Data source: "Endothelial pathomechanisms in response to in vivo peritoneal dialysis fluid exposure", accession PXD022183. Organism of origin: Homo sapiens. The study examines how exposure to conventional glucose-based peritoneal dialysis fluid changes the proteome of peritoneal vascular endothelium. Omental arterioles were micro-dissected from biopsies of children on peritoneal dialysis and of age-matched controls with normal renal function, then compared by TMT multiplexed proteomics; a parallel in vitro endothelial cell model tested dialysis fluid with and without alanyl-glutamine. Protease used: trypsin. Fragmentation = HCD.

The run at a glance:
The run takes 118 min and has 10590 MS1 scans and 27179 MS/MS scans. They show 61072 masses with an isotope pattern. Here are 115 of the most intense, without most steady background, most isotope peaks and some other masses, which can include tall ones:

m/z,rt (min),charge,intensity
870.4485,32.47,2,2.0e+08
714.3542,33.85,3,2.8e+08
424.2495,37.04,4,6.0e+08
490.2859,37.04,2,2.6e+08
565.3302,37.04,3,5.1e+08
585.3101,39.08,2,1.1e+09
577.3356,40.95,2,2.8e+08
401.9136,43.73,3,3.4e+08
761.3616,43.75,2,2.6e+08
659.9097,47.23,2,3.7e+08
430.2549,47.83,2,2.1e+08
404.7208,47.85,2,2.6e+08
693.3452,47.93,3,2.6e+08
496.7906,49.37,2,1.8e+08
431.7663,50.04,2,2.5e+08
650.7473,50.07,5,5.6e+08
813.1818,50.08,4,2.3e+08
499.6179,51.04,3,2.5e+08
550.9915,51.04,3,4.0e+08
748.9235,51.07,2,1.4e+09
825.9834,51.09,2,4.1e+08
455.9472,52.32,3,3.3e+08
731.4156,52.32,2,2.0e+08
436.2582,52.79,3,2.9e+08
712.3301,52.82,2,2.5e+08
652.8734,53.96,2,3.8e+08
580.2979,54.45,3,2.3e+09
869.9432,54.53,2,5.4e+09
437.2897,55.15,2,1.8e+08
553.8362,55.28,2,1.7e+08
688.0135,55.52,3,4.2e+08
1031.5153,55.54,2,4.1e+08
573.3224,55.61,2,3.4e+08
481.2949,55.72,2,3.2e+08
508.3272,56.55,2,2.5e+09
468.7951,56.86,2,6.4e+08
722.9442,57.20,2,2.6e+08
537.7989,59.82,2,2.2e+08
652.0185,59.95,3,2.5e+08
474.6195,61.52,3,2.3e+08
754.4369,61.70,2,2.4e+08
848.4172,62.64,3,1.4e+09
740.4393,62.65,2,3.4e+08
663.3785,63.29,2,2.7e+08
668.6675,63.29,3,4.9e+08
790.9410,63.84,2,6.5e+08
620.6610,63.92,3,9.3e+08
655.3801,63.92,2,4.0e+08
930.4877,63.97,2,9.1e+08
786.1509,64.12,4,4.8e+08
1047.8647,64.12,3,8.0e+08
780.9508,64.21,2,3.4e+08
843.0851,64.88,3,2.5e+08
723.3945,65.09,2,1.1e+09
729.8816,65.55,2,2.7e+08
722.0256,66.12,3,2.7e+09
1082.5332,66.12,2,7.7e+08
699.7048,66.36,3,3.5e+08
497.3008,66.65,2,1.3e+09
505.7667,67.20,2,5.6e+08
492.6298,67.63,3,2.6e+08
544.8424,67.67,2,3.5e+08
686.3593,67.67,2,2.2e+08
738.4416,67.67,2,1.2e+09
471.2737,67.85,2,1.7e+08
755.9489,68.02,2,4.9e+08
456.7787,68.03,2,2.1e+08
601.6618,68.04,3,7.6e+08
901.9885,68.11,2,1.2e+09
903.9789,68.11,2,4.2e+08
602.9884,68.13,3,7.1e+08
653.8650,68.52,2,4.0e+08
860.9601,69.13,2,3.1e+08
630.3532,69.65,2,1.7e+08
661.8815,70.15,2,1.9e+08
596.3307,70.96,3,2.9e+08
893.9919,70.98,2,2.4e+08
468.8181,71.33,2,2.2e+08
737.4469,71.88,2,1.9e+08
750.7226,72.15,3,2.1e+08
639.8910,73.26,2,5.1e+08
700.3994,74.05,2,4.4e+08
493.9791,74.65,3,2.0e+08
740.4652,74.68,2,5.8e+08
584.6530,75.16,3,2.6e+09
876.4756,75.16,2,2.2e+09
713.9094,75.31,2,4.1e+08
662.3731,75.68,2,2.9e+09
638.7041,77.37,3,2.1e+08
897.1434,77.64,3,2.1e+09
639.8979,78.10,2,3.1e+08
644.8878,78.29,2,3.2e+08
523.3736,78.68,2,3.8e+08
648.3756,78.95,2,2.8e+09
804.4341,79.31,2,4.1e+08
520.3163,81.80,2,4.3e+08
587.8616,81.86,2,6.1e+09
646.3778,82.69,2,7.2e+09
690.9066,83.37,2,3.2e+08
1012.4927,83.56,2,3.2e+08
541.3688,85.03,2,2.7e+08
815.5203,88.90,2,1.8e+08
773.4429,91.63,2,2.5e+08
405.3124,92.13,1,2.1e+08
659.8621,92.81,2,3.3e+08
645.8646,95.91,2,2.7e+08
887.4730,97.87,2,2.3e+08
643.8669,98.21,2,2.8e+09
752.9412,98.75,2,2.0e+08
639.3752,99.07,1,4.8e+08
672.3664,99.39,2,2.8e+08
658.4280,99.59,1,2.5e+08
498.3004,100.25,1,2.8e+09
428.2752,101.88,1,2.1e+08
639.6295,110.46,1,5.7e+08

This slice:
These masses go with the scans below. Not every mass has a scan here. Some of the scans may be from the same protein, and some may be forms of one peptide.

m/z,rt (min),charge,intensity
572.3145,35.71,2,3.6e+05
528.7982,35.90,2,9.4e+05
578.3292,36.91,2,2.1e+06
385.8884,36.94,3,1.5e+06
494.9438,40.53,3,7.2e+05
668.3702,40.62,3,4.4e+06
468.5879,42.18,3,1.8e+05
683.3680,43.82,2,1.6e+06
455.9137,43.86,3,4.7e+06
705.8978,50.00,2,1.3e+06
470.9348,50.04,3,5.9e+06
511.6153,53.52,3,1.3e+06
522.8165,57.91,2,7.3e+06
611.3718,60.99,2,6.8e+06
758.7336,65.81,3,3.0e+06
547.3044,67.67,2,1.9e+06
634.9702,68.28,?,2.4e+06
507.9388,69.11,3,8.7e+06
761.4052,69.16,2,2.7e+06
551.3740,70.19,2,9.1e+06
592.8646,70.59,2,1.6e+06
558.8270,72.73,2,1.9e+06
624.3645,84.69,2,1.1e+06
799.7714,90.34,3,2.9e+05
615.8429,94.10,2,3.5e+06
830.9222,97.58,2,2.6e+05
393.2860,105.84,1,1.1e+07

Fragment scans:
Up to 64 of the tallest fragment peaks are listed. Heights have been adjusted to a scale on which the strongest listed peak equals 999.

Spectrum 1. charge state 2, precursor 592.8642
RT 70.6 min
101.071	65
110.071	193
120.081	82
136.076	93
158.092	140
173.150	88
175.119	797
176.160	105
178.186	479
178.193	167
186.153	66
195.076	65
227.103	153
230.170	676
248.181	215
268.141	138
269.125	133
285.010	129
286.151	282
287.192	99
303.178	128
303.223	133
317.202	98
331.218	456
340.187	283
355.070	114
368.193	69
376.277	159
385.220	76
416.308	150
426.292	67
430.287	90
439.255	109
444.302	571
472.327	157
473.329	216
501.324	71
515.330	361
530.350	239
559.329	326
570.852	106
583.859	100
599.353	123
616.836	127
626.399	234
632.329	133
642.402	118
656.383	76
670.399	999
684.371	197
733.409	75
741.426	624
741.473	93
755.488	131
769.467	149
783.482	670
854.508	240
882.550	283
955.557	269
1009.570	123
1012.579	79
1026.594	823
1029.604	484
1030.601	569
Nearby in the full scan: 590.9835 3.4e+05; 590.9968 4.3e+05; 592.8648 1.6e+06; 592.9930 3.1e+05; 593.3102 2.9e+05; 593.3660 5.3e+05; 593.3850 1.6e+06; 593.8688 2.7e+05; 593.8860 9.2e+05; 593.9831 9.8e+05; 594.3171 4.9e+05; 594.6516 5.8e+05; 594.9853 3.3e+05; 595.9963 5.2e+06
Fragment ions:
175.119,y1 +R
303.178,y2 +Q
626.399,y5 +PIL
317.202,b1 +(+229.16)-S
430.287,b2 +L
559.329,b3 +E
656.383,b4 +P
769.467,b5 +I
882.550,b6 +L
158.092,y1-NH3
286.151,y2-NH3
741.473,a5
583.859,precursor-H2O 2+
101.071,immonium Q
230.170,tag ion
Putative IDs:
1) (+229.16)-SLEPILQR (strong, 90%)
2) (+229.16)-TDIPLLQR (very weak, 5%)
Another sequence also explains some of the peaks.
From: Protocadherin Fat 4 (FAT4, Q6V0I7)

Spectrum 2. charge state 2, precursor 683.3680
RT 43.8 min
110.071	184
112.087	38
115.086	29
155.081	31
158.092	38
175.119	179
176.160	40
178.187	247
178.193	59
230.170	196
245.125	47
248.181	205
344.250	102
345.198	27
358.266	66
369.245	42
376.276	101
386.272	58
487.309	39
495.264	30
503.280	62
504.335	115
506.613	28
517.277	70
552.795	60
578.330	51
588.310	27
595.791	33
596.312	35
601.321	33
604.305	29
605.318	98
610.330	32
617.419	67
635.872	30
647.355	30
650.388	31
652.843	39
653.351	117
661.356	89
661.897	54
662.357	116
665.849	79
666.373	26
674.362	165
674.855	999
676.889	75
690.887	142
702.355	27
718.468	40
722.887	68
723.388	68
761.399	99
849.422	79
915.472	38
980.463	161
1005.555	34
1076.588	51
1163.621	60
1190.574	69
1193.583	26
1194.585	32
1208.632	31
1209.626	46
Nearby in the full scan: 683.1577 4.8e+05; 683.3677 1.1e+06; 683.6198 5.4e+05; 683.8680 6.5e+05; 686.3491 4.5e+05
Fragment ions:
175.119,y1 +R
588.310,y6
702.355,y8 +GG
849.422,y9 +F
980.463,y10 +M
386.272,b1 +(+229.16)-R
517.277,b8 2+
552.795,b9 2+ +A
596.312,b10 2+ +S
158.092,y1-NH3
245.125,y2-NH3
647.355,b3-NH3
761.399,b5-NH3
915.472,b7-NH3
674.362,precursor-H2O 2+
674.855,precursor-NH3 2+
112.087,immonium R-NH3
230.170,tag ion
Putative IDs:
1) (+229.16)-RMFGGPGTASR (very strong, 99%)
From: Vimentin (VIM, P08670)

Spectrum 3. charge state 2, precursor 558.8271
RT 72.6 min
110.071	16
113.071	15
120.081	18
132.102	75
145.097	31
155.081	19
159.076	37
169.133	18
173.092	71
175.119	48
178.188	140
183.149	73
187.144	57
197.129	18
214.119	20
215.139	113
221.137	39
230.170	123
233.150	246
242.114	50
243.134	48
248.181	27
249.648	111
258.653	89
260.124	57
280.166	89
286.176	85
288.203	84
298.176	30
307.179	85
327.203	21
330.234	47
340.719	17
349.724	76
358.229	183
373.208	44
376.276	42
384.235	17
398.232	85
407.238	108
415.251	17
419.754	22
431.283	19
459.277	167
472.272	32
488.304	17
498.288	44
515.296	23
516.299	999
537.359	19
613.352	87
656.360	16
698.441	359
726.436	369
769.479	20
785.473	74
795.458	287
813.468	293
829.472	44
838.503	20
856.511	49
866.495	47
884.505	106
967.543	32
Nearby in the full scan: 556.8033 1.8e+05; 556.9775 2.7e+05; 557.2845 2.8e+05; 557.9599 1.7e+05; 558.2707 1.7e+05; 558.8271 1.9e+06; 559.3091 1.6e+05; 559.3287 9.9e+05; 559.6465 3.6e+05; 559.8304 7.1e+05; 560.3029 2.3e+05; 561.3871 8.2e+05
Fragment ions:
132.102,y1 +L
233.150,y2 +T
358.229,b1 +(+229.16)-Q
459.277,b2 +T
516.299,b3 +G
613.352,b4 +P
726.436,b5 +I
813.468,b6 +S
884.505,b7 +A
215.139,y2-H2O
286.176,y3-H2O
373.208,y4-H2O
498.288,b3-H2O
795.458,b6-H2O
866.495,b7-H2O
967.543,b8-H2O
330.234,a1
431.283,a2
488.304,a3
698.441,a5
785.473,a6
856.511,a7
145.097,AT-CO internal
155.081,GP internal
159.076,TG internal
173.092,AT internal
242.114,SAT-H2O internal
260.124,SAT internal
280.166,PIS-H2O internal
298.176,PIS internal
230.170,tag ion
Putative IDs:
1) (+229.16)-QTGPISATL (very strong, 99%)
From: Fibulin-5 (FBLN5, Q9UBX5)

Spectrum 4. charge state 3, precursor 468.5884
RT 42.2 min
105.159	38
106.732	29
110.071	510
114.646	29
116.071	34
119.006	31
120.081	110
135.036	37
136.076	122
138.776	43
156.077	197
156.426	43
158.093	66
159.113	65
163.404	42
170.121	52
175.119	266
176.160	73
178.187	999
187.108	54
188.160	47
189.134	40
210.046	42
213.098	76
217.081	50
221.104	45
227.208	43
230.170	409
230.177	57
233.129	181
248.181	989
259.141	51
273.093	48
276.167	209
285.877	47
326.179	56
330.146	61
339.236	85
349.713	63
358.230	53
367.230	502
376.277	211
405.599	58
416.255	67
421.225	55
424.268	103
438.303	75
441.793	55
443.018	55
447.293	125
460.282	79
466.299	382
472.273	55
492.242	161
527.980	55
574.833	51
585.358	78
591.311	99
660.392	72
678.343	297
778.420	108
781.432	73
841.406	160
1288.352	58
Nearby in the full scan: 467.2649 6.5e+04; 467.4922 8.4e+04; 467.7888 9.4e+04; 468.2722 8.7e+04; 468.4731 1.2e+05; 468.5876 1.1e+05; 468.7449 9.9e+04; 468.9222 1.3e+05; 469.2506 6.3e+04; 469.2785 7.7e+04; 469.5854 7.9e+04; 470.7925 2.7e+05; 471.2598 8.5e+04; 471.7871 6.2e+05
Fragment ions:
175.119,y1 +R
276.167,y2 +T
492.242,y4 +SE
591.311,y5 +V
678.343,y6 +S
841.406,y7 +Y
367.230,b1 +(+229.16)-H
466.299,b2 +V
158.093,y1-NH3
259.141,y2-NH3
339.236,a1
438.303,a2
110.071,immonium H
136.076,immonium Y
230.170,tag ion
Putative IDs:
1) (+229.16)-HVPYSVSETR (very strong, 99%)
From: Protein canopy homolog 4 (CNPY4, Q8N129)

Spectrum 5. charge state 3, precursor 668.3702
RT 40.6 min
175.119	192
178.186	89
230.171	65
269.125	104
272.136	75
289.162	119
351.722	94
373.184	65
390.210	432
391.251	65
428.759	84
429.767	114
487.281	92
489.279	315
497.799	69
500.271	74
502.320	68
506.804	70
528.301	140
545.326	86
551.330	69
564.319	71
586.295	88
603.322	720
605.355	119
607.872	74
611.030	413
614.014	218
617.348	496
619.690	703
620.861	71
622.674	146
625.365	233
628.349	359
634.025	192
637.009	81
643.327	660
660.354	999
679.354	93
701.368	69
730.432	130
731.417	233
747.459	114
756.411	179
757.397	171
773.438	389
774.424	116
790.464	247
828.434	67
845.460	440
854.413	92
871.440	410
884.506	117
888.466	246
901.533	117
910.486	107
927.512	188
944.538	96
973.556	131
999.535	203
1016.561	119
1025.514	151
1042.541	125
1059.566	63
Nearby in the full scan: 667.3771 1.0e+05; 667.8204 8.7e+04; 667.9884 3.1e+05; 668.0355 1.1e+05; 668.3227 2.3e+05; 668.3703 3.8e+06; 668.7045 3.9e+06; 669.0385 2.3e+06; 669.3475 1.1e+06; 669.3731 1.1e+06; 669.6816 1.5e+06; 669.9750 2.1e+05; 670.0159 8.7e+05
Fragment ions: none made
Putative IDs: no confident match

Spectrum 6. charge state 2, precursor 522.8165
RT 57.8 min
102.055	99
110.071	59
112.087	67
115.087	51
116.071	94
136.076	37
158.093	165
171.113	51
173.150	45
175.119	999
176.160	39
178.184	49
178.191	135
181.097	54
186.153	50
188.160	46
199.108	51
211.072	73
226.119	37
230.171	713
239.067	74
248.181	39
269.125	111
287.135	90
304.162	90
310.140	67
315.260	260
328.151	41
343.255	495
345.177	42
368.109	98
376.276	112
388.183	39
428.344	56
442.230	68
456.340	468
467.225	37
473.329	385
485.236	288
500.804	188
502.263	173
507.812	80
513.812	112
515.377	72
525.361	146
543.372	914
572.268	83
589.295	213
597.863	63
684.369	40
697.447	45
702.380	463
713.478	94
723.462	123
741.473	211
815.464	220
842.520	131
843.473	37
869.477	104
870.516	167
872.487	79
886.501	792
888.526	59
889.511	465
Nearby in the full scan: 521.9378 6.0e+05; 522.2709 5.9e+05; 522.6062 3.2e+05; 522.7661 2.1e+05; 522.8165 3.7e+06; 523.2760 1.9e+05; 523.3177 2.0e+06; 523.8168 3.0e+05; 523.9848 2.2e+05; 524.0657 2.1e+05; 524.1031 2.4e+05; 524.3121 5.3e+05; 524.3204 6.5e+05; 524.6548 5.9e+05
Fragment ions:
175.119,y1 +R
304.162,y2 +E
502.263,y4 +PT
589.295,y5 +S
702.380,y6 +L
343.255,b1 +(+229.16)-L
456.340,b2 +L
543.372,b3 +S
741.473,b5 +PT
870.516,b6 +E
158.093,y1-NH3
287.135,y2-NH3
388.183,y3-NH3
485.236,y4-NH3
572.268,y5-NH3
684.369,y6-H2O
525.361,b3-H2O
723.462,b5-H2O
315.260,a1
428.344,a2
515.377,a3
713.478,a5
842.520,a6
513.812,precursor-H2O 2+
171.113,PT-CO internal
181.097,PT-H2O internal
199.108,PT internal
310.140,PTE-H2O internal
328.151,PTE internal
102.055,immonium E
112.087,immonium R-NH3
230.171,tag ion
Putative IDs:
1) (+229.16)-LLSPTER (strong, 95%)
From: Dipeptidyl peptidase 3 (DPP3, Q9NY33)

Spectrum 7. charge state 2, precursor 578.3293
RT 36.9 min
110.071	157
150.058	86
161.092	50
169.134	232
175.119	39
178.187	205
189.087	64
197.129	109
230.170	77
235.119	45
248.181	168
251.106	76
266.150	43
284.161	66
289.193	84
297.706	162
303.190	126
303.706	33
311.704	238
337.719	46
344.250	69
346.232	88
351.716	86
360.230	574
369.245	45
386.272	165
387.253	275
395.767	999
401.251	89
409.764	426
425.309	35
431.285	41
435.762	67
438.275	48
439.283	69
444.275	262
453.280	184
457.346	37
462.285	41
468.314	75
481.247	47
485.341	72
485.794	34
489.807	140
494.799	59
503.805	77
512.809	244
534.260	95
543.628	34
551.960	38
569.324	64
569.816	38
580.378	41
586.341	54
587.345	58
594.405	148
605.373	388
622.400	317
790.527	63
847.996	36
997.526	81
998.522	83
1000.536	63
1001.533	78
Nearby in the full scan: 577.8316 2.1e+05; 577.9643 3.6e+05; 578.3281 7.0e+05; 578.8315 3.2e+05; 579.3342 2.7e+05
Fragment ions:
150.058,y1 +M
251.106,y2 +T
534.260,y5 +PVS
386.272,b1 +(+229.16)-R
485.341,b2 +V
622.400,b3 +H
360.230,b4 2+ +P
409.764,b5 2+ +V
453.280,b6 2+ +S
503.805,b7 2+ +T
468.314,b2-NH3
605.373,b3-NH3
351.716,b4-NH3 2+
401.251,b5-NH3 2+
444.275,b6-H2O 2+
494.799,b7-H2O 2+
457.346,a2
594.405,a3
569.324,precursor-H2O 2+
569.816,precursor-NH3 2+
161.092,ST-CO internal
169.134,PV-CO internal
189.087,ST internal
197.129,PV internal
235.119,HP internal
266.150,PVS-H2O internal
284.161,PVS internal
110.071,immonium H
230.170,tag ion
Putative IDs:
1) (+229.16)-RVHPVSTM (very strong, 99%)
From: L-lactate dehydrogenase A chain (LDHA, P00338) (or a close relative)

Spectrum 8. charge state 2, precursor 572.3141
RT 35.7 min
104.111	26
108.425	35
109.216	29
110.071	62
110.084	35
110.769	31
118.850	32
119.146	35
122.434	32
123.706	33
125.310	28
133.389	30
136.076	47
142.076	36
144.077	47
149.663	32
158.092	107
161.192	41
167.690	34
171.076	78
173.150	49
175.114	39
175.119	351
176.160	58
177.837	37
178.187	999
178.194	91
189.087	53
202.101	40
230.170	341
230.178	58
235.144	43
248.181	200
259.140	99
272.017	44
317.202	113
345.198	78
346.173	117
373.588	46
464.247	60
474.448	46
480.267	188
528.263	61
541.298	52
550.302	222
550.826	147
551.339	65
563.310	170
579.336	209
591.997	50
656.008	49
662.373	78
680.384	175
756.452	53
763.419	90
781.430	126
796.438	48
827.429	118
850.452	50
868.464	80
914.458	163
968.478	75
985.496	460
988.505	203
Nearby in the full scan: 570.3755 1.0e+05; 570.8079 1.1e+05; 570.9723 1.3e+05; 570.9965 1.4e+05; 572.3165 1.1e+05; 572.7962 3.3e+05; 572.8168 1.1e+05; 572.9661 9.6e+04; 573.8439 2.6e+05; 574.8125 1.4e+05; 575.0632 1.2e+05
Fragment ions:
175.119,y1 +R
464.247,y4 +TST
827.429,y7 +YVT
317.202,b1 +(+229.16)-S
480.267,b2 +Y
579.336,b3 +V
680.384,b4 +T
781.430,b5 +T
868.464,b6 +S
158.092,y1-NH3
259.140,y2-NH3
346.173,y3-NH3
662.373,b4-H2O
763.419,b5-H2O
850.452,b6-H2O
551.339,a3
563.310,precursor-H2O 2+
136.076,immonium Y
230.170,tag ion
Putative IDs:
1) (+229.16)-SYVTTSTR (very strong, 99%)
From: Vimentin (VIM, P08670)

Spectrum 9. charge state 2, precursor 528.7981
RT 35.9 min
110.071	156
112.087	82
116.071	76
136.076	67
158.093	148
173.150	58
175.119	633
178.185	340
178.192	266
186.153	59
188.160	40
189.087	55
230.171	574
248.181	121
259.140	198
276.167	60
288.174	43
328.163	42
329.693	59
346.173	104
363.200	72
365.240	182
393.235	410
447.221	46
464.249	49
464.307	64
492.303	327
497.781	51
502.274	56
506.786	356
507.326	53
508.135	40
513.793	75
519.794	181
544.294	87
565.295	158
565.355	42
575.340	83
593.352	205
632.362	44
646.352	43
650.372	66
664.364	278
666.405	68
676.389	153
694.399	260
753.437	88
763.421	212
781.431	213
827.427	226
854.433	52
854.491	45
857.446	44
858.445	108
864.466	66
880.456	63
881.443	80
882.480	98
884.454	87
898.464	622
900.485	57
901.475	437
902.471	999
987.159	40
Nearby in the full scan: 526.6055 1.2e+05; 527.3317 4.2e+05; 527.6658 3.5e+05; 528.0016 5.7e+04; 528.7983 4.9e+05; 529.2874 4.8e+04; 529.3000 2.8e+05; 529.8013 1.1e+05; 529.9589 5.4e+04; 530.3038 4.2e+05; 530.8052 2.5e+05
Compared with scan 8, this peptide measures about 87.03 Da lighter. Recurring here: that scan's y1 and y4. Shifted by that mass: that scan's b2 to 393.235 (b1 here), b3 to 492.303 (b2 here), b4 to 593.352 (b3 here), b5 to 694.399 (b4 here), b6 to 781.431 (b5 here).
Fragment ions:
175.119,y1 +R
276.167,y2 +T
363.200,y3 +S
464.249,y4 +T
565.295,y5 +T
664.364,y6 +V
393.235,b1 +(+229.16)-Y
492.303,b2 +V
593.352,b3 +T
694.399,b4 +T
781.431,b5 +S
882.480,b6 +T
158.093,y1-NH3
259.140,y2-NH3
346.173,y3-NH3
447.221,y4-NH3
646.352,y6-H2O
575.340,b3-H2O
676.389,b4-H2O
763.421,b5-H2O
864.466,b6-H2O
365.240,a1
464.307,a2
565.355,a3
666.405,a4
753.437,a5
519.794,precursor-H2O 2+
189.087,TS internal
112.087,immonium R-NH3
136.076,immonium Y
230.171,tag ion
Putative IDs:
1) (+229.16)-YVTTSTR (very strong, 99%)
From: Vimentin (VIM, P08670)

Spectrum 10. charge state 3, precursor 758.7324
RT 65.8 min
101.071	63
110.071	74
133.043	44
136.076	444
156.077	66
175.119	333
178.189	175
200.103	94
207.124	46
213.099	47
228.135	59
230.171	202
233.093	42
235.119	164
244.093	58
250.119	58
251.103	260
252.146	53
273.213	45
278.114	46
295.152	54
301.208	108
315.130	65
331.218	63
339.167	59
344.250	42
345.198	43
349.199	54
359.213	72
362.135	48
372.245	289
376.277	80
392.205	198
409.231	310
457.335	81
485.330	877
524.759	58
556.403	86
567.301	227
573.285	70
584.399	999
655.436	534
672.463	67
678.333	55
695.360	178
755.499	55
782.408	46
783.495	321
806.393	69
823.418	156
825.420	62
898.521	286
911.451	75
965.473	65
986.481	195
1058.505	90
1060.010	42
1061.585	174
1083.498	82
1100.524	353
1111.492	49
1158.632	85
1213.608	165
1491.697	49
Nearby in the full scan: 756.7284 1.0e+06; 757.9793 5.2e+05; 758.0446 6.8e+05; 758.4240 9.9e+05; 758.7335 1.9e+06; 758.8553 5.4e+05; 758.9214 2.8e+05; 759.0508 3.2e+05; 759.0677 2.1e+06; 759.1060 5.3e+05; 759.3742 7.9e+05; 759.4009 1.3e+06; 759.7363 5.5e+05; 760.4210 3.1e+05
Fragment ions:
175.119,y1 +R
409.231,y3 +PH
567.301,y5 +GT
695.360,y6 +Q
823.418,y7 +Q
986.481,y8 +Y
1100.524,y9 +N
1213.608,y10 +I
1491.697,y12 +N(+0.98)Y
301.208,b1 +(+229.16)-A
372.245,b2 +A
485.330,b3 +L
584.399,b4 +V
655.436,b5 +A
783.495,b6 +Q
898.521,b7 +N(+0.98)
1061.585,b8 +Y
295.152,y2-NH3
392.205,y3-NH3
678.333,y6-NH3
806.393,y7-NH3
1083.498,y9-NH3
273.213,a1
344.250,a2
457.335,a3
556.403,a4
755.499,a6
200.103,AQ internal
207.124,PH-CO internal
228.135,IN internal
235.119,PH internal
244.093,QN(+0.98) internal
250.119,NY-CO internal
278.114,NY internal
315.130,AQN(+0.98) internal
101.071,immonium Q
110.071,immonium H
136.076,immonium Y
230.171,tag ion
Putative IDs:
1) (+229.16)-AALVAQN(+0.98)YINYQQGTPHR (very strong, 99%)
From: Latexin (LXN, Q9BS40)

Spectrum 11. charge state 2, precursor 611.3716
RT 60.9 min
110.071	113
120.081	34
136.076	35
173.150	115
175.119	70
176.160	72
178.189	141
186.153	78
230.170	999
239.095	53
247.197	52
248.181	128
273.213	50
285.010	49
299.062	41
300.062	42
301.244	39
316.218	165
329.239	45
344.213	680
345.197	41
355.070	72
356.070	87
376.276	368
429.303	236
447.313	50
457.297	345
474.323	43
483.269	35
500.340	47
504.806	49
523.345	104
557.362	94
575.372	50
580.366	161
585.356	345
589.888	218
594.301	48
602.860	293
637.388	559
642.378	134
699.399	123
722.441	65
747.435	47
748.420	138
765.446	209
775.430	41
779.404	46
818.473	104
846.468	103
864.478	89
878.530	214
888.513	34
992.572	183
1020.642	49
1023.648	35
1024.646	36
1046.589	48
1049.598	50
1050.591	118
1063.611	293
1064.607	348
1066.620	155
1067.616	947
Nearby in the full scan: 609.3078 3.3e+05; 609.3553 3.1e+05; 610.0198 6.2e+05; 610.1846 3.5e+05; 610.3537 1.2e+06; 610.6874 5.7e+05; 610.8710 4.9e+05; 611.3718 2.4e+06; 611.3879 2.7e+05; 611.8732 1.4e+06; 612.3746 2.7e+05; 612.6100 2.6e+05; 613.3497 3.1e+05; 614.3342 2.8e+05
Fragment ions:
376.276,y1 +K(+229.16)
523.345,y2 +F
580.366,y3 +G
637.388,y4 +G
765.446,y5 +Q
878.530,y6 +L
344.213,b1 +(+229.16)-N
457.297,b2 +L
585.356,b3 +Q
642.378,b4 +G
699.399,b5 +G
846.468,b6 +F
748.420,y5-NH3
316.218,a1
429.303,a2
557.362,a3
818.473,a6
602.860,precursor-NH3 2+
120.081,immonium F
230.170,tag ion
Putative IDs:
1) (+229.16)-NLQGGFK(+229.16) (very strong, 99%)
From: Fibulin-5 (FBLN5, Q9UBX5)

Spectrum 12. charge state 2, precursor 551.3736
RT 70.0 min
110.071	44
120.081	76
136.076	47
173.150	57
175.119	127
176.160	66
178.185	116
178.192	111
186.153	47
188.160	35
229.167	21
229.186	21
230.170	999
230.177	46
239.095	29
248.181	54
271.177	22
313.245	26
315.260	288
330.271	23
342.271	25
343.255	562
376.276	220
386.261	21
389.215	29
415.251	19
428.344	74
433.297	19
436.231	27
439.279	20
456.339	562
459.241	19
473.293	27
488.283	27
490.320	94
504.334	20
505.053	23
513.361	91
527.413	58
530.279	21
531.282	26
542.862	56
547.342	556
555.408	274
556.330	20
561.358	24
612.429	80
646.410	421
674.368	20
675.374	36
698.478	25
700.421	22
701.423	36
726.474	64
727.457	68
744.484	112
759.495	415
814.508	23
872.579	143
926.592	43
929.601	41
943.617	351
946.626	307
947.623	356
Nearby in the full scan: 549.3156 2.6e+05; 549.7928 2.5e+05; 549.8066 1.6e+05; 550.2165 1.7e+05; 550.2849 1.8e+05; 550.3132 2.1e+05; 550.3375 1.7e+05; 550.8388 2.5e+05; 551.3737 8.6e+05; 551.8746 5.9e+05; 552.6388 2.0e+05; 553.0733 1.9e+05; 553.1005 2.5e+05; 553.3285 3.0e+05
Fragment ions:
376.276,y1 +K(+229.16)
433.297,y2 +G
504.334,y3 +A
646.410,y5 +AA
759.495,y6 +L
343.255,b1 +(+229.16)-L
456.339,b2 +L
726.474,b6
315.260,a1
428.344,a2
698.478,a6
542.862,precursor-NH3 2+
230.170,tag ion
Putative IDs:
1) (+229.16)-LLAAAGK(+229.16) (strong, 85%)
From: Ankyrin repeat domain-containing protein 30B (ANKRD30B, Q9BXX2) (or a close relative)

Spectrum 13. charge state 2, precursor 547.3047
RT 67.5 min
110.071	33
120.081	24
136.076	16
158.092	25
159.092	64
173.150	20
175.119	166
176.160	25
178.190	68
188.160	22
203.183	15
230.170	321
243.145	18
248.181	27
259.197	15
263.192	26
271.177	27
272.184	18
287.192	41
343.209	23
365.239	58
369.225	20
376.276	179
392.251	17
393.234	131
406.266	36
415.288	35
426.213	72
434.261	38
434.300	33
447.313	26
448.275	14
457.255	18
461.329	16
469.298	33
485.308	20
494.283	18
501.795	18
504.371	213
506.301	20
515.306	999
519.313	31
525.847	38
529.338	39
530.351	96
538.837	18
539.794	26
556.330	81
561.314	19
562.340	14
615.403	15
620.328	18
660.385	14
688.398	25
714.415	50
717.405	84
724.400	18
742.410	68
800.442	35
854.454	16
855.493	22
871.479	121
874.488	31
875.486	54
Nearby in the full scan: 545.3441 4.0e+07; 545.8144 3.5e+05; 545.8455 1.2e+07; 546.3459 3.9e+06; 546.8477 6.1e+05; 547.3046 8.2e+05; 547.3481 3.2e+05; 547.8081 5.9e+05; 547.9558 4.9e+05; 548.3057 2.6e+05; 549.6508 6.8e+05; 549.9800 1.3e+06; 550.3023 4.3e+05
Fragment ions:
175.119,y1 +R
561.314,y4 +SWI
660.385,y5 +V
717.405,y6 +G
620.328,b4
158.092,y1-NH3
271.177,y2-NH3
457.255,y3-NH3
469.298,b3-CH4SO
556.330,b4-CH4SO
742.410,b5-CH4SO
855.493,b6-CH4SO
515.306,precursor-CH4SO 2+
159.092,immonium W
230.170,tag ion
Putative IDs:
1) (+229.16)-M(+15.99)GVSWIR (strong, 90%)
From: Immunoglobulin heavy variable 2-26 (IGHV2-26, A0A0B4J1V2)

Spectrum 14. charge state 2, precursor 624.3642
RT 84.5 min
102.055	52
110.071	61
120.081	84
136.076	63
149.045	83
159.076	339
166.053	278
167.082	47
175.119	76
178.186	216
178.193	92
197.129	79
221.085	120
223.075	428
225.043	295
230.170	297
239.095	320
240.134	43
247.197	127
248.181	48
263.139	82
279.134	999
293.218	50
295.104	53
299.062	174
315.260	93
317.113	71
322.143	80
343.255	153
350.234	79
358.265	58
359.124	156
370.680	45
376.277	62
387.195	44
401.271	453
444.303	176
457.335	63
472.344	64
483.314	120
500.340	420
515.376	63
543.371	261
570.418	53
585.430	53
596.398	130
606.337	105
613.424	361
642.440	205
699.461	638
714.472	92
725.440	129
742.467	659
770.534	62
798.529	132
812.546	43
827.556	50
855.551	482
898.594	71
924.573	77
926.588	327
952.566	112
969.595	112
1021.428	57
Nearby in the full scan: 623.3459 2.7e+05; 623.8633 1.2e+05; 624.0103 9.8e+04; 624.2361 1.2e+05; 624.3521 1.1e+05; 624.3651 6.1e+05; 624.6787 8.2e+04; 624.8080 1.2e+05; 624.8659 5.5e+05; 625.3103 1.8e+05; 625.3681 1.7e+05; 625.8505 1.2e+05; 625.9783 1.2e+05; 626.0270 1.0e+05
Fragment ions:
166.053,y1 +M(+15.99)
223.075,y2 +G
322.143,y3 +V
343.255,b1 +(+229.16)-I
444.303,b2 +T
543.371,b3 +V
642.440,b4 +V
699.461,b5 +G
798.529,b6 +V
855.551,b7 +G
926.588,b8 +A
102.055,y1-CH4SO
159.076,y2-CH4SO
315.260,a1
515.376,a3
770.534,a6
827.556,a7
898.594,a8
230.170,tag ion
Putative IDs:
1) (+229.16)-ITVVGVGAVGM(+15.99) (very strong, 99%)
From: L-lactate dehydrogenase A chain (LDHA, P00338)

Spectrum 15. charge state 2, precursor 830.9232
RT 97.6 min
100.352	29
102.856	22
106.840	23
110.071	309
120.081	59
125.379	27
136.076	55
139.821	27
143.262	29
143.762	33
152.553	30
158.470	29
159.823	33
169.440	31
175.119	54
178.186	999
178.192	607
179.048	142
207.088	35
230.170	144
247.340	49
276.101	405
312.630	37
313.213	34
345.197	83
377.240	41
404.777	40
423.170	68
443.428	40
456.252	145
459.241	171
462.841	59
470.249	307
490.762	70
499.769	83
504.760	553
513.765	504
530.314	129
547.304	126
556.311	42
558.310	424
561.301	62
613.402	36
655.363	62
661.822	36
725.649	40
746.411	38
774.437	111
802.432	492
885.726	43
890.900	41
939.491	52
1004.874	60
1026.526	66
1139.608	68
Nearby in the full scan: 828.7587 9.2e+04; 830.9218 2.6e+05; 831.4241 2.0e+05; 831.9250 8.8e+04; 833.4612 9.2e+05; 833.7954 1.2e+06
Fragment ions:
179.048,y1 +C(+57.02)
276.101,y2 +P
423.170,y3 +F
345.197,b1 +(+229.16)-D
459.241,b2 +N
558.310,b3 +V
655.363,b4 +P
802.432,b5 +F
939.491,b6 +H
470.249,b6 2+
1026.526,b7 +S
513.765,b7 2+
1139.608,b8 +L
504.760,b7-H2O 2+
561.301,b8-H2O 2+
530.314,a3
774.437,a5
110.071,immonium H
120.081,immonium F
230.170,tag ion
Putative IDs:
1) (+229.16)-DNVPFHSLVFPC(+57.02) (very strong, 99%)
From: Methionine--tRNA ligase, cytoplasmic (MARS1, P56192)

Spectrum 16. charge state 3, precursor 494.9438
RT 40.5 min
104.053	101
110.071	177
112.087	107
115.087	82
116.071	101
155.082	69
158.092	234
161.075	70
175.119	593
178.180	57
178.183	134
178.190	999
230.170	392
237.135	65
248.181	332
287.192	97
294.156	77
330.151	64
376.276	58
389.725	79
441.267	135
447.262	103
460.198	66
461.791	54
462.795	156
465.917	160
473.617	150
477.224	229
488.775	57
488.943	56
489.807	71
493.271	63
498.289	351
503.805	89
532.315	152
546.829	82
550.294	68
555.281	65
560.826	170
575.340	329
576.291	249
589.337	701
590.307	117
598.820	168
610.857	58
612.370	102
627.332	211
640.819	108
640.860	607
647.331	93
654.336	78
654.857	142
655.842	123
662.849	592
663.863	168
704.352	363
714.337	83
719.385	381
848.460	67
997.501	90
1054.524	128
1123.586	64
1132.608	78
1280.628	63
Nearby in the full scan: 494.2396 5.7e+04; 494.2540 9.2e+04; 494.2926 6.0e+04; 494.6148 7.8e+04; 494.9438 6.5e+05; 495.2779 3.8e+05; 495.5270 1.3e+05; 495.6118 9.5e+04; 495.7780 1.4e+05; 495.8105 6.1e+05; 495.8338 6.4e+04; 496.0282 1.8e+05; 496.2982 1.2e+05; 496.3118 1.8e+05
Fragment ions:
175.119,y1 +R
477.224,y5
590.307,y6 +L
647.331,y7 +G
704.352,y8 +G
493.271,y10 2+ +PR(+28.03)
550.294,y12 2+ +GG
598.820,y13 2+ +P
287.192,b1 +(+229.16)-G
441.267,b3 +PG
498.289,b4 +G
447.262,b8 2+
503.805,b9 2+ +L
532.315,b10 2+ +G
560.826,b11 2+ +G
589.337,b12 2+ +G
654.857,b13 2+ +M
158.092,y1-NH3
460.198,y5-NH3
488.943,precursor-H2O 3+
104.053,immonium M
112.087,immonium R-NH3
230.170,tag ion
Putative IDs:
1) (+229.16)-GPGGPR(+28.03)GGLGGGMR (strong, 90%)
From: Ras GTPase-activating protein-binding protein 1 (G3BP1, Q13283)

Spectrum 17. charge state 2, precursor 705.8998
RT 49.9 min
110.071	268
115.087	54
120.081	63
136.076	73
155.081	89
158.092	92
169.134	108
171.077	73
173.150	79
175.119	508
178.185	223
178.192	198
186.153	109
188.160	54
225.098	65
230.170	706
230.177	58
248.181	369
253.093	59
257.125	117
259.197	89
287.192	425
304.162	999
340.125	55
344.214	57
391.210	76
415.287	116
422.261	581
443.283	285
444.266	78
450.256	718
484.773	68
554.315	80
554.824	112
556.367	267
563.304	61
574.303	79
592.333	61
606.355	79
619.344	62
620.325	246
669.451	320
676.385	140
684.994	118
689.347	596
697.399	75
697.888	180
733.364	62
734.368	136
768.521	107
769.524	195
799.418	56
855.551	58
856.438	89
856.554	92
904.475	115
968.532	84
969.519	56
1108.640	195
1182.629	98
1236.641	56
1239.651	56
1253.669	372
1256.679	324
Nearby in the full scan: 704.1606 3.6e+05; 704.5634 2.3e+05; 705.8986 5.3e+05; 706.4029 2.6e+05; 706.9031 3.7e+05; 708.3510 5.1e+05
Fragment ions:
175.119,y1 +R
304.162,y2 +E
287.192,b1 +(+229.16)-G
344.214,b2 +G
443.283,b3 +V
556.367,b4 +I
669.451,b5 +L
768.521,b6 +V
855.551,b7 +S
158.092,y1-NH3
259.197,a1
415.287,a3
340.125,SHD internal
110.071,immonium H
230.170,tag ion
Putative IDs:
1) (+229.16)-GGVILVSHDER (very strong, 99%)
From: ATP-binding cassette sub-family F member 3 (ABCF3, Q9NUQ8)

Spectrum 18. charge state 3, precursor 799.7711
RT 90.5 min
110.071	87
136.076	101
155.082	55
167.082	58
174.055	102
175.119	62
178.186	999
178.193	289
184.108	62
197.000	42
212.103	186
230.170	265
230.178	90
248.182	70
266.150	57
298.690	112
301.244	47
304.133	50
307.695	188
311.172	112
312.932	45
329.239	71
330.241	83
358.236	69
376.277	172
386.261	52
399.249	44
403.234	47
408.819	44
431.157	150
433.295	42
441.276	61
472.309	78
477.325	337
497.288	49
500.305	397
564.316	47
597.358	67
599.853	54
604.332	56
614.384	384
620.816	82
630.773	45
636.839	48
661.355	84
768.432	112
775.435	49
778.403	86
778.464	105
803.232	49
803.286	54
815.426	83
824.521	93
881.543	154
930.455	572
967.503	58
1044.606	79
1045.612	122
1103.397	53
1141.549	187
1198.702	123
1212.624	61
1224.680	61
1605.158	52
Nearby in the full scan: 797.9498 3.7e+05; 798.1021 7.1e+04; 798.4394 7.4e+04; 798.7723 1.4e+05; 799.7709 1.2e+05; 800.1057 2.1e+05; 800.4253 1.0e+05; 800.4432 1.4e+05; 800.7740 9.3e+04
Fragment ions:
376.277,y1 +K(+229.16)
477.325,y2 +T
614.384,y3 +H
307.695,y3 2+
824.521,y5 +PL
881.543,y6 +G
441.276,y6 2+
1044.606,y7 +Y
329.239,b1 +(+229.16)-V
386.261,b2 +G
500.305,b3 +N
597.358,b4 +P
815.426,b5 +W(+31.99)
930.455,b6 +D
1141.549,b8 +PN
298.690,y3-H2O 2+
301.244,a1
472.309,a3
155.082,GP internal
184.108,NP-CO internal
212.103,NP internal
311.172,PNV internal
431.157,PW(+31.99)D internal
110.071,immonium H
136.076,immonium Y
230.170,tag ion
Putative IDs:
1) (+229.16)-VGNPW(+31.99)DPNVLYGPLHTK(+229.16) (strong, 90%)
From: Alpha-aminoadipic semialdehyde dehydrogenase (ALDH7A1, P49419)

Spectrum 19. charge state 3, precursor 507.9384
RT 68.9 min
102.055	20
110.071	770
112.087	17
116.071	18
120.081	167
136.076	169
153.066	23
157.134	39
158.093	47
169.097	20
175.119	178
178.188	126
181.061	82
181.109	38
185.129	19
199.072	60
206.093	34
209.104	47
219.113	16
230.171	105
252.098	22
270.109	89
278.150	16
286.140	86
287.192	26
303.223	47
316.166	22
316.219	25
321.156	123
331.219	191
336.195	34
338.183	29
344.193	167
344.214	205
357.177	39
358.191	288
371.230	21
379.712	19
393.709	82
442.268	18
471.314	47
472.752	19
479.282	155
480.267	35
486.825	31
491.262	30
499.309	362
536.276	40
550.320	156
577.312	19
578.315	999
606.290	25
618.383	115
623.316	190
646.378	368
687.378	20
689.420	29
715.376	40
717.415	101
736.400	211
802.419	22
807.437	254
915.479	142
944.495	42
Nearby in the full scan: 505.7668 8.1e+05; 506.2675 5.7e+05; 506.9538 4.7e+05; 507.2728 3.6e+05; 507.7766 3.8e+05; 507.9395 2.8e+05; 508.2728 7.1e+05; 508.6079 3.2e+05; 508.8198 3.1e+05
Fragment ions:
175.119,y1 +R
338.183,y2 +Y
623.316,y5 +DGL
736.400,y6 +L
807.437,y7 +A
944.495,y8 +H
472.752,y8 2+
344.214,b1 +(+229.16)-N
578.315,b3 +YA
715.376,b4 +H
358.191,b4 2+
393.709,b5 2+ +A
536.276,b8 2+ +LDG
158.093,y1-NH3
321.156,y2-NH3
491.262,y4-NH3
606.290,y5-NH3
316.219,a1
479.282,a2
550.320,a3
687.378,a4
157.134,AL-CO internal
181.109,AH-CO internal
185.129,AL internal
209.104,AH internal
286.140,LDG internal
357.177,ALDG internal
110.071,immonium H
112.087,immonium R-NH3
136.076,immonium Y
230.171,tag ion
Putative IDs:
1) (+229.16)-NYAHALDGLYR (very strong, 99%)
From: Mitochondrial dicarboxylate carrier (SLC25A10, Q9UBX3)

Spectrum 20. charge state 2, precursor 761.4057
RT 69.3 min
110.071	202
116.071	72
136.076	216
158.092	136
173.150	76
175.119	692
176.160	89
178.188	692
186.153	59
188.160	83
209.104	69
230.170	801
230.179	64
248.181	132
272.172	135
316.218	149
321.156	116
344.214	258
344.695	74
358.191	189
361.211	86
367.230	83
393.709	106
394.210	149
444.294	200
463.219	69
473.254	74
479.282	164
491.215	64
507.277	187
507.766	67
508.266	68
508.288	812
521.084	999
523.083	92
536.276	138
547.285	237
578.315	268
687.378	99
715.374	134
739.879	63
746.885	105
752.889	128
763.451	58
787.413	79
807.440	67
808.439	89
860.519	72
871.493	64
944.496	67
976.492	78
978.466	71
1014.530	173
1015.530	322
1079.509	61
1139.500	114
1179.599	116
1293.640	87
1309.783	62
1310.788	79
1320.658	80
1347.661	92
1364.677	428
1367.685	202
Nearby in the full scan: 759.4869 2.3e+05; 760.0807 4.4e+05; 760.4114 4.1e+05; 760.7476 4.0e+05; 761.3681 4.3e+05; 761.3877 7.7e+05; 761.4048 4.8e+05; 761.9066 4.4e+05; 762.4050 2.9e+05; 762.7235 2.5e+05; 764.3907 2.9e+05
Same neutral mass as scan 19, in a different charge state and at about the same time. The peaks in common include that scan's b1, b3, b4, b5 2+, b8 2+, y1, y7 and y8.
Fragment ions:
175.119,y1 +R
508.288,y4 +GLY
807.440,y7 +ALD
944.496,y8 +H
1015.530,y9 +A
508.266,y9 2+
344.214,b1 +(+229.16)-N
507.277,b2 +Y
578.315,b3 +A
715.374,b4 +H
393.709,b5 2+ +A
1014.530,b7 +LD
507.766,b7 2+
536.276,b8 2+ +G
158.092,y1-NH3
321.156,y2-NH3
316.218,a1
479.282,a2
687.378,a4
752.889,precursor-NH3 2+
209.104,AH internal
110.071,immonium H
136.076,immonium Y
230.170,tag ion
Putative IDs:
1) (+229.16)-NYAHALDGLYR (very strong, 99%)
From: Mitochondrial dicarboxylate carrier (SLC25A10, Q9UBX3)

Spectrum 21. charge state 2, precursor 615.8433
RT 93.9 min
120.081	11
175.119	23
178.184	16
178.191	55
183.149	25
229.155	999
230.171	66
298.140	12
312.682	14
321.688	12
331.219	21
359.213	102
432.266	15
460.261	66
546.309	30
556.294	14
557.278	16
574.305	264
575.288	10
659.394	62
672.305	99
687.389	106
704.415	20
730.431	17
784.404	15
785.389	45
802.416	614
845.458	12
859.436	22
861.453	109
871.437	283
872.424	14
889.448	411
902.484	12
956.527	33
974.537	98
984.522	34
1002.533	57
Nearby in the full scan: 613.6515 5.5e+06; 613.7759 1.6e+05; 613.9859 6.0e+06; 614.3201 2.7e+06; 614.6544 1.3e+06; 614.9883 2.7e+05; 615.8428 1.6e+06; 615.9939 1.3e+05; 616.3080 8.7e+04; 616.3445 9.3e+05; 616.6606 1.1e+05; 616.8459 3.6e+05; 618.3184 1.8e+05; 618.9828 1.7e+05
Fragment ions:
229.155,y2 +PL
359.213,b1 +(+229.16)-E
460.261,b2 +T
574.305,b3 +N
687.389,b4 +L
802.416,b5 +D
889.448,b6 +S
1002.533,b7 +L
556.294,b3-H2O
557.278,b3-NH3
784.404,b5-H2O
785.389,b5-NH3
871.437,b6-H2O
872.424,b6-NH3
984.522,b7-H2O
331.219,a1
432.266,a2
546.309,a3
659.394,a4
861.453,a6
974.537,a7
230.171,tag ion
Putative IDs:
1) (+229.16)-ETNLDSLPL (very strong, 99%)
From: Vimentin (VIM, P08670)

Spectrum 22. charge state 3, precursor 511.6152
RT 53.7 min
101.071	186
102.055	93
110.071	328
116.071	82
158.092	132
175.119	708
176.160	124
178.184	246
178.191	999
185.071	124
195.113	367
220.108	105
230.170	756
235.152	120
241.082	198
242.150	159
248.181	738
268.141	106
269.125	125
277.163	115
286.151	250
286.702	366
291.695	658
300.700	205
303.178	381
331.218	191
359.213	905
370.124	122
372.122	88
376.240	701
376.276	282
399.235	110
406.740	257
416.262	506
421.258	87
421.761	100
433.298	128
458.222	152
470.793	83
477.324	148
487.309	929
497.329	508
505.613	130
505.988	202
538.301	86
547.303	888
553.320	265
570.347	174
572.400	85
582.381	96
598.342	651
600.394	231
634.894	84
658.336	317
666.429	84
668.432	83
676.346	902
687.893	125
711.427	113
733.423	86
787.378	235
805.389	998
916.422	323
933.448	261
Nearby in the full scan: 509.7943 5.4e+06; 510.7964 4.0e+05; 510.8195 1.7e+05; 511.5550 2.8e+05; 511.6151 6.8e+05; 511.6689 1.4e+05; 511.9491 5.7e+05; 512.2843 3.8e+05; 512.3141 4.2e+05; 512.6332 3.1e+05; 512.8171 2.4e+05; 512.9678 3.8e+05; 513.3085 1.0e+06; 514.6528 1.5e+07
Fragment ions:
175.119,y1 +R
303.178,y2 +Q
416.262,y3 +L
547.303,y4 +M
676.346,y5 +E
805.389,y6 +E
933.448,y7 +Q
487.309,b2 +EK(+229.16)
600.394,b3 +L
300.700,b3 2+
158.092,y1-NH3
286.151,y2-NH3
399.235,y3-NH3
658.336,y5-H2O
787.378,y6-H2O
916.422,y7-NH3
458.222,y7-H2O 2+
235.152,b2-H2O 2+
582.381,b3-H2O
291.695,b3-H2O 2+
711.427,b4-NH3
102.055,a1
572.400,a3
505.613,precursor-H2O 3+
242.150,LQ internal
101.071,immonium Q
230.170,tag ion
Putative IDs:
1) EK(+229.16)LQEEMLQR (very strong, 99%)
From: Vimentin (VIM, P08670)

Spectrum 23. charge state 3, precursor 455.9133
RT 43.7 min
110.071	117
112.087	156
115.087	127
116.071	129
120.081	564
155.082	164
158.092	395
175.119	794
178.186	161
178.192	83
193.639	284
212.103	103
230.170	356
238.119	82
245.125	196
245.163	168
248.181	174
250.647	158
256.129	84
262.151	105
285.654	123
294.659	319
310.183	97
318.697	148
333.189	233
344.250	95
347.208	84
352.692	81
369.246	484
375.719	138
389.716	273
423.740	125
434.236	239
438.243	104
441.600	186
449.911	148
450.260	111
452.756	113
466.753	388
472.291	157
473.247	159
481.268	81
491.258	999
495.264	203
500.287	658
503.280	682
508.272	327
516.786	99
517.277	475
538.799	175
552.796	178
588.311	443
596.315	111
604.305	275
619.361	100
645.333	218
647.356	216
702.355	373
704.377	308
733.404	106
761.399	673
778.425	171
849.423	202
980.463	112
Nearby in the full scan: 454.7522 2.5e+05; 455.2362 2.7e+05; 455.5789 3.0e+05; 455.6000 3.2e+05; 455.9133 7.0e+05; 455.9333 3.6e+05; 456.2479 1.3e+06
Same neutral mass as scan 2, at another charge and at about the same time. The peaks in common include scan 2's b8 2+, b9 2+, b10 2+, y1, y6, y8, y9 and y10.
Fragment ions:
175.119,y1 +R
262.151,y2 +S
333.189,y3 +A
434.236,y4 +T
491.258,y5 +G
588.311,y6 +P
294.659,y6 2+
645.333,y7 +G
702.355,y8 +G
849.423,y9 +F
980.463,y10 +M
193.639,b1 2+ +(+229.16)-R
778.425,b5
389.716,b5 2+
438.243,b6 2+ +P
466.753,b7 2+ +G
517.277,b8 2+ +T
552.796,b9 2+ +A
596.315,b10 2+ +S
158.092,y1-NH3
245.125,y2-NH3
473.247,y5-H2O
285.654,y6-H2O 2+
500.287,b2-NH3
250.647,b2-NH3 2+
647.356,b3-NH3
704.377,b4-NH3
352.692,b4-NH3 2+
761.399,b5-NH3
508.272,b8-H2O 2+
449.911,precursor-H2O 3+
155.082,GP internal
212.103,GGP internal
238.119,PGT-H2O internal
256.129,PGT internal
112.087,immonium R-NH3
120.081,immonium F
230.170,tag ion
Putative IDs:
1) (+229.16)-RMFGGPGTASR (very strong, 99%)
From: Vimentin (VIM, P08670)

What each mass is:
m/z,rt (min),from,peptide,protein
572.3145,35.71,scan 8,(+229.16)-SYVTTSTR,VIM
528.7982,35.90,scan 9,(+229.16)-YVTTSTR,VIM
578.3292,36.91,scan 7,(+229.16)-RVHPVSTM,LDHA (or a close relative)
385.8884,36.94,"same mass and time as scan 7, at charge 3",(+229.16)-RVHPVSTM,LDHA (or a close relative)
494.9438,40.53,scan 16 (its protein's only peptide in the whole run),(+229.16)-GPGGPR(+28.03)GGLGGGMR,G3BP1 (rests on one peptide)
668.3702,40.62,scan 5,unassigned,-
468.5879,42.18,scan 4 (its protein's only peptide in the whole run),(+229.16)-HVPYSVSETR,CNPY4 (rests on one peptide)
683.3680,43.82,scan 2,(+229.16)-RMFGGPGTASR,VIM
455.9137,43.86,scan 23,(+229.16)-RMFGGPGTASR,VIM
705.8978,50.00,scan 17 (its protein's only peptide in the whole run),(+229.16)-GGVILVSHDER,ABCF3 (rests on one peptide)
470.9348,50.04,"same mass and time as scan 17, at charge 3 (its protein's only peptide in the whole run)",(+229.16)-GGVILVSHDER,ABCF3 (rests on one peptide)
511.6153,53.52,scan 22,EK(+229.16)LQEEMLQR,VIM
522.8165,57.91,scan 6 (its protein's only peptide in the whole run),(+229.16)-LLSPTER,DPP3 (rests on one peptide)
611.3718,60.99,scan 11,(+229.16)-NLQGGFK(+229.16),FBLN5
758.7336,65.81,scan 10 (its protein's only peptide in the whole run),(+229.16)-AALVAQN(+0.98)YINYQQGTPHR,LXN (rests on one peptide)
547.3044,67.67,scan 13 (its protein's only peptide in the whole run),(+229.16)-M(+15.99)GVSWIR,IGHV2-26 (rests on one peptide)
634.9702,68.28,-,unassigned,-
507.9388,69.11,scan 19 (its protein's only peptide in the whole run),(+229.16)-NYAHALDGLYR,SLC25A10 (rests on one peptide)
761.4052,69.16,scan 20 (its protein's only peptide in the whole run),(+229.16)-NYAHALDGLYR,SLC25A10 (rests on one peptide)
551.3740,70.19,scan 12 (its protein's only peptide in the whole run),(+229.16)-LLAAAGK(+229.16),ANKRD30B (or a close relative) (rests on one peptide)
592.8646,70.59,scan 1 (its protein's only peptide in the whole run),(+229.16)-SLEPILQR,FAT4 (rests on one peptide)
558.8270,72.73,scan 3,(+229.16)-QTGPISATL,FBLN5
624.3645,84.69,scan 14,(+229.16)-ITVVGVGAVGM(+15.99),LDHA
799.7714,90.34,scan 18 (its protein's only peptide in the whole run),(+229.16)-VGNPW(+31.99)DPNVLYGPLHTK(+229.16),ALDH7A1 (rests on one peptide)
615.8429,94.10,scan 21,(+229.16)-ETNLDSLPL,VIM
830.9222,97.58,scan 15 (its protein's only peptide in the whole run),(+229.16)-DNVPFHSLVFPC(+57.02),MARS1 (rests on one peptide)
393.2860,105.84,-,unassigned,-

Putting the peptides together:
- Scans 2, 8, 9, 21, 22 and 23: 5 peptides of Vimentin (VIM, P08670). These scans cover residues 13-23, 29-36, 187-196 and 425-433 of its 466 residues.
- Scans 3 and 11: 2 peptides of Fibulin-5 (FBLN5, Q9UBX5). These scans cover residues 307-313 and 396-404 of its 448 residues.
- Scans 7 and 14: 2 peptides of L-lactate dehydrogenase A chain (LDHA, P00338). These scans cover residues 23-33 and 269-276 of its 332 residues. 1 of the peptides could also come from a close relative.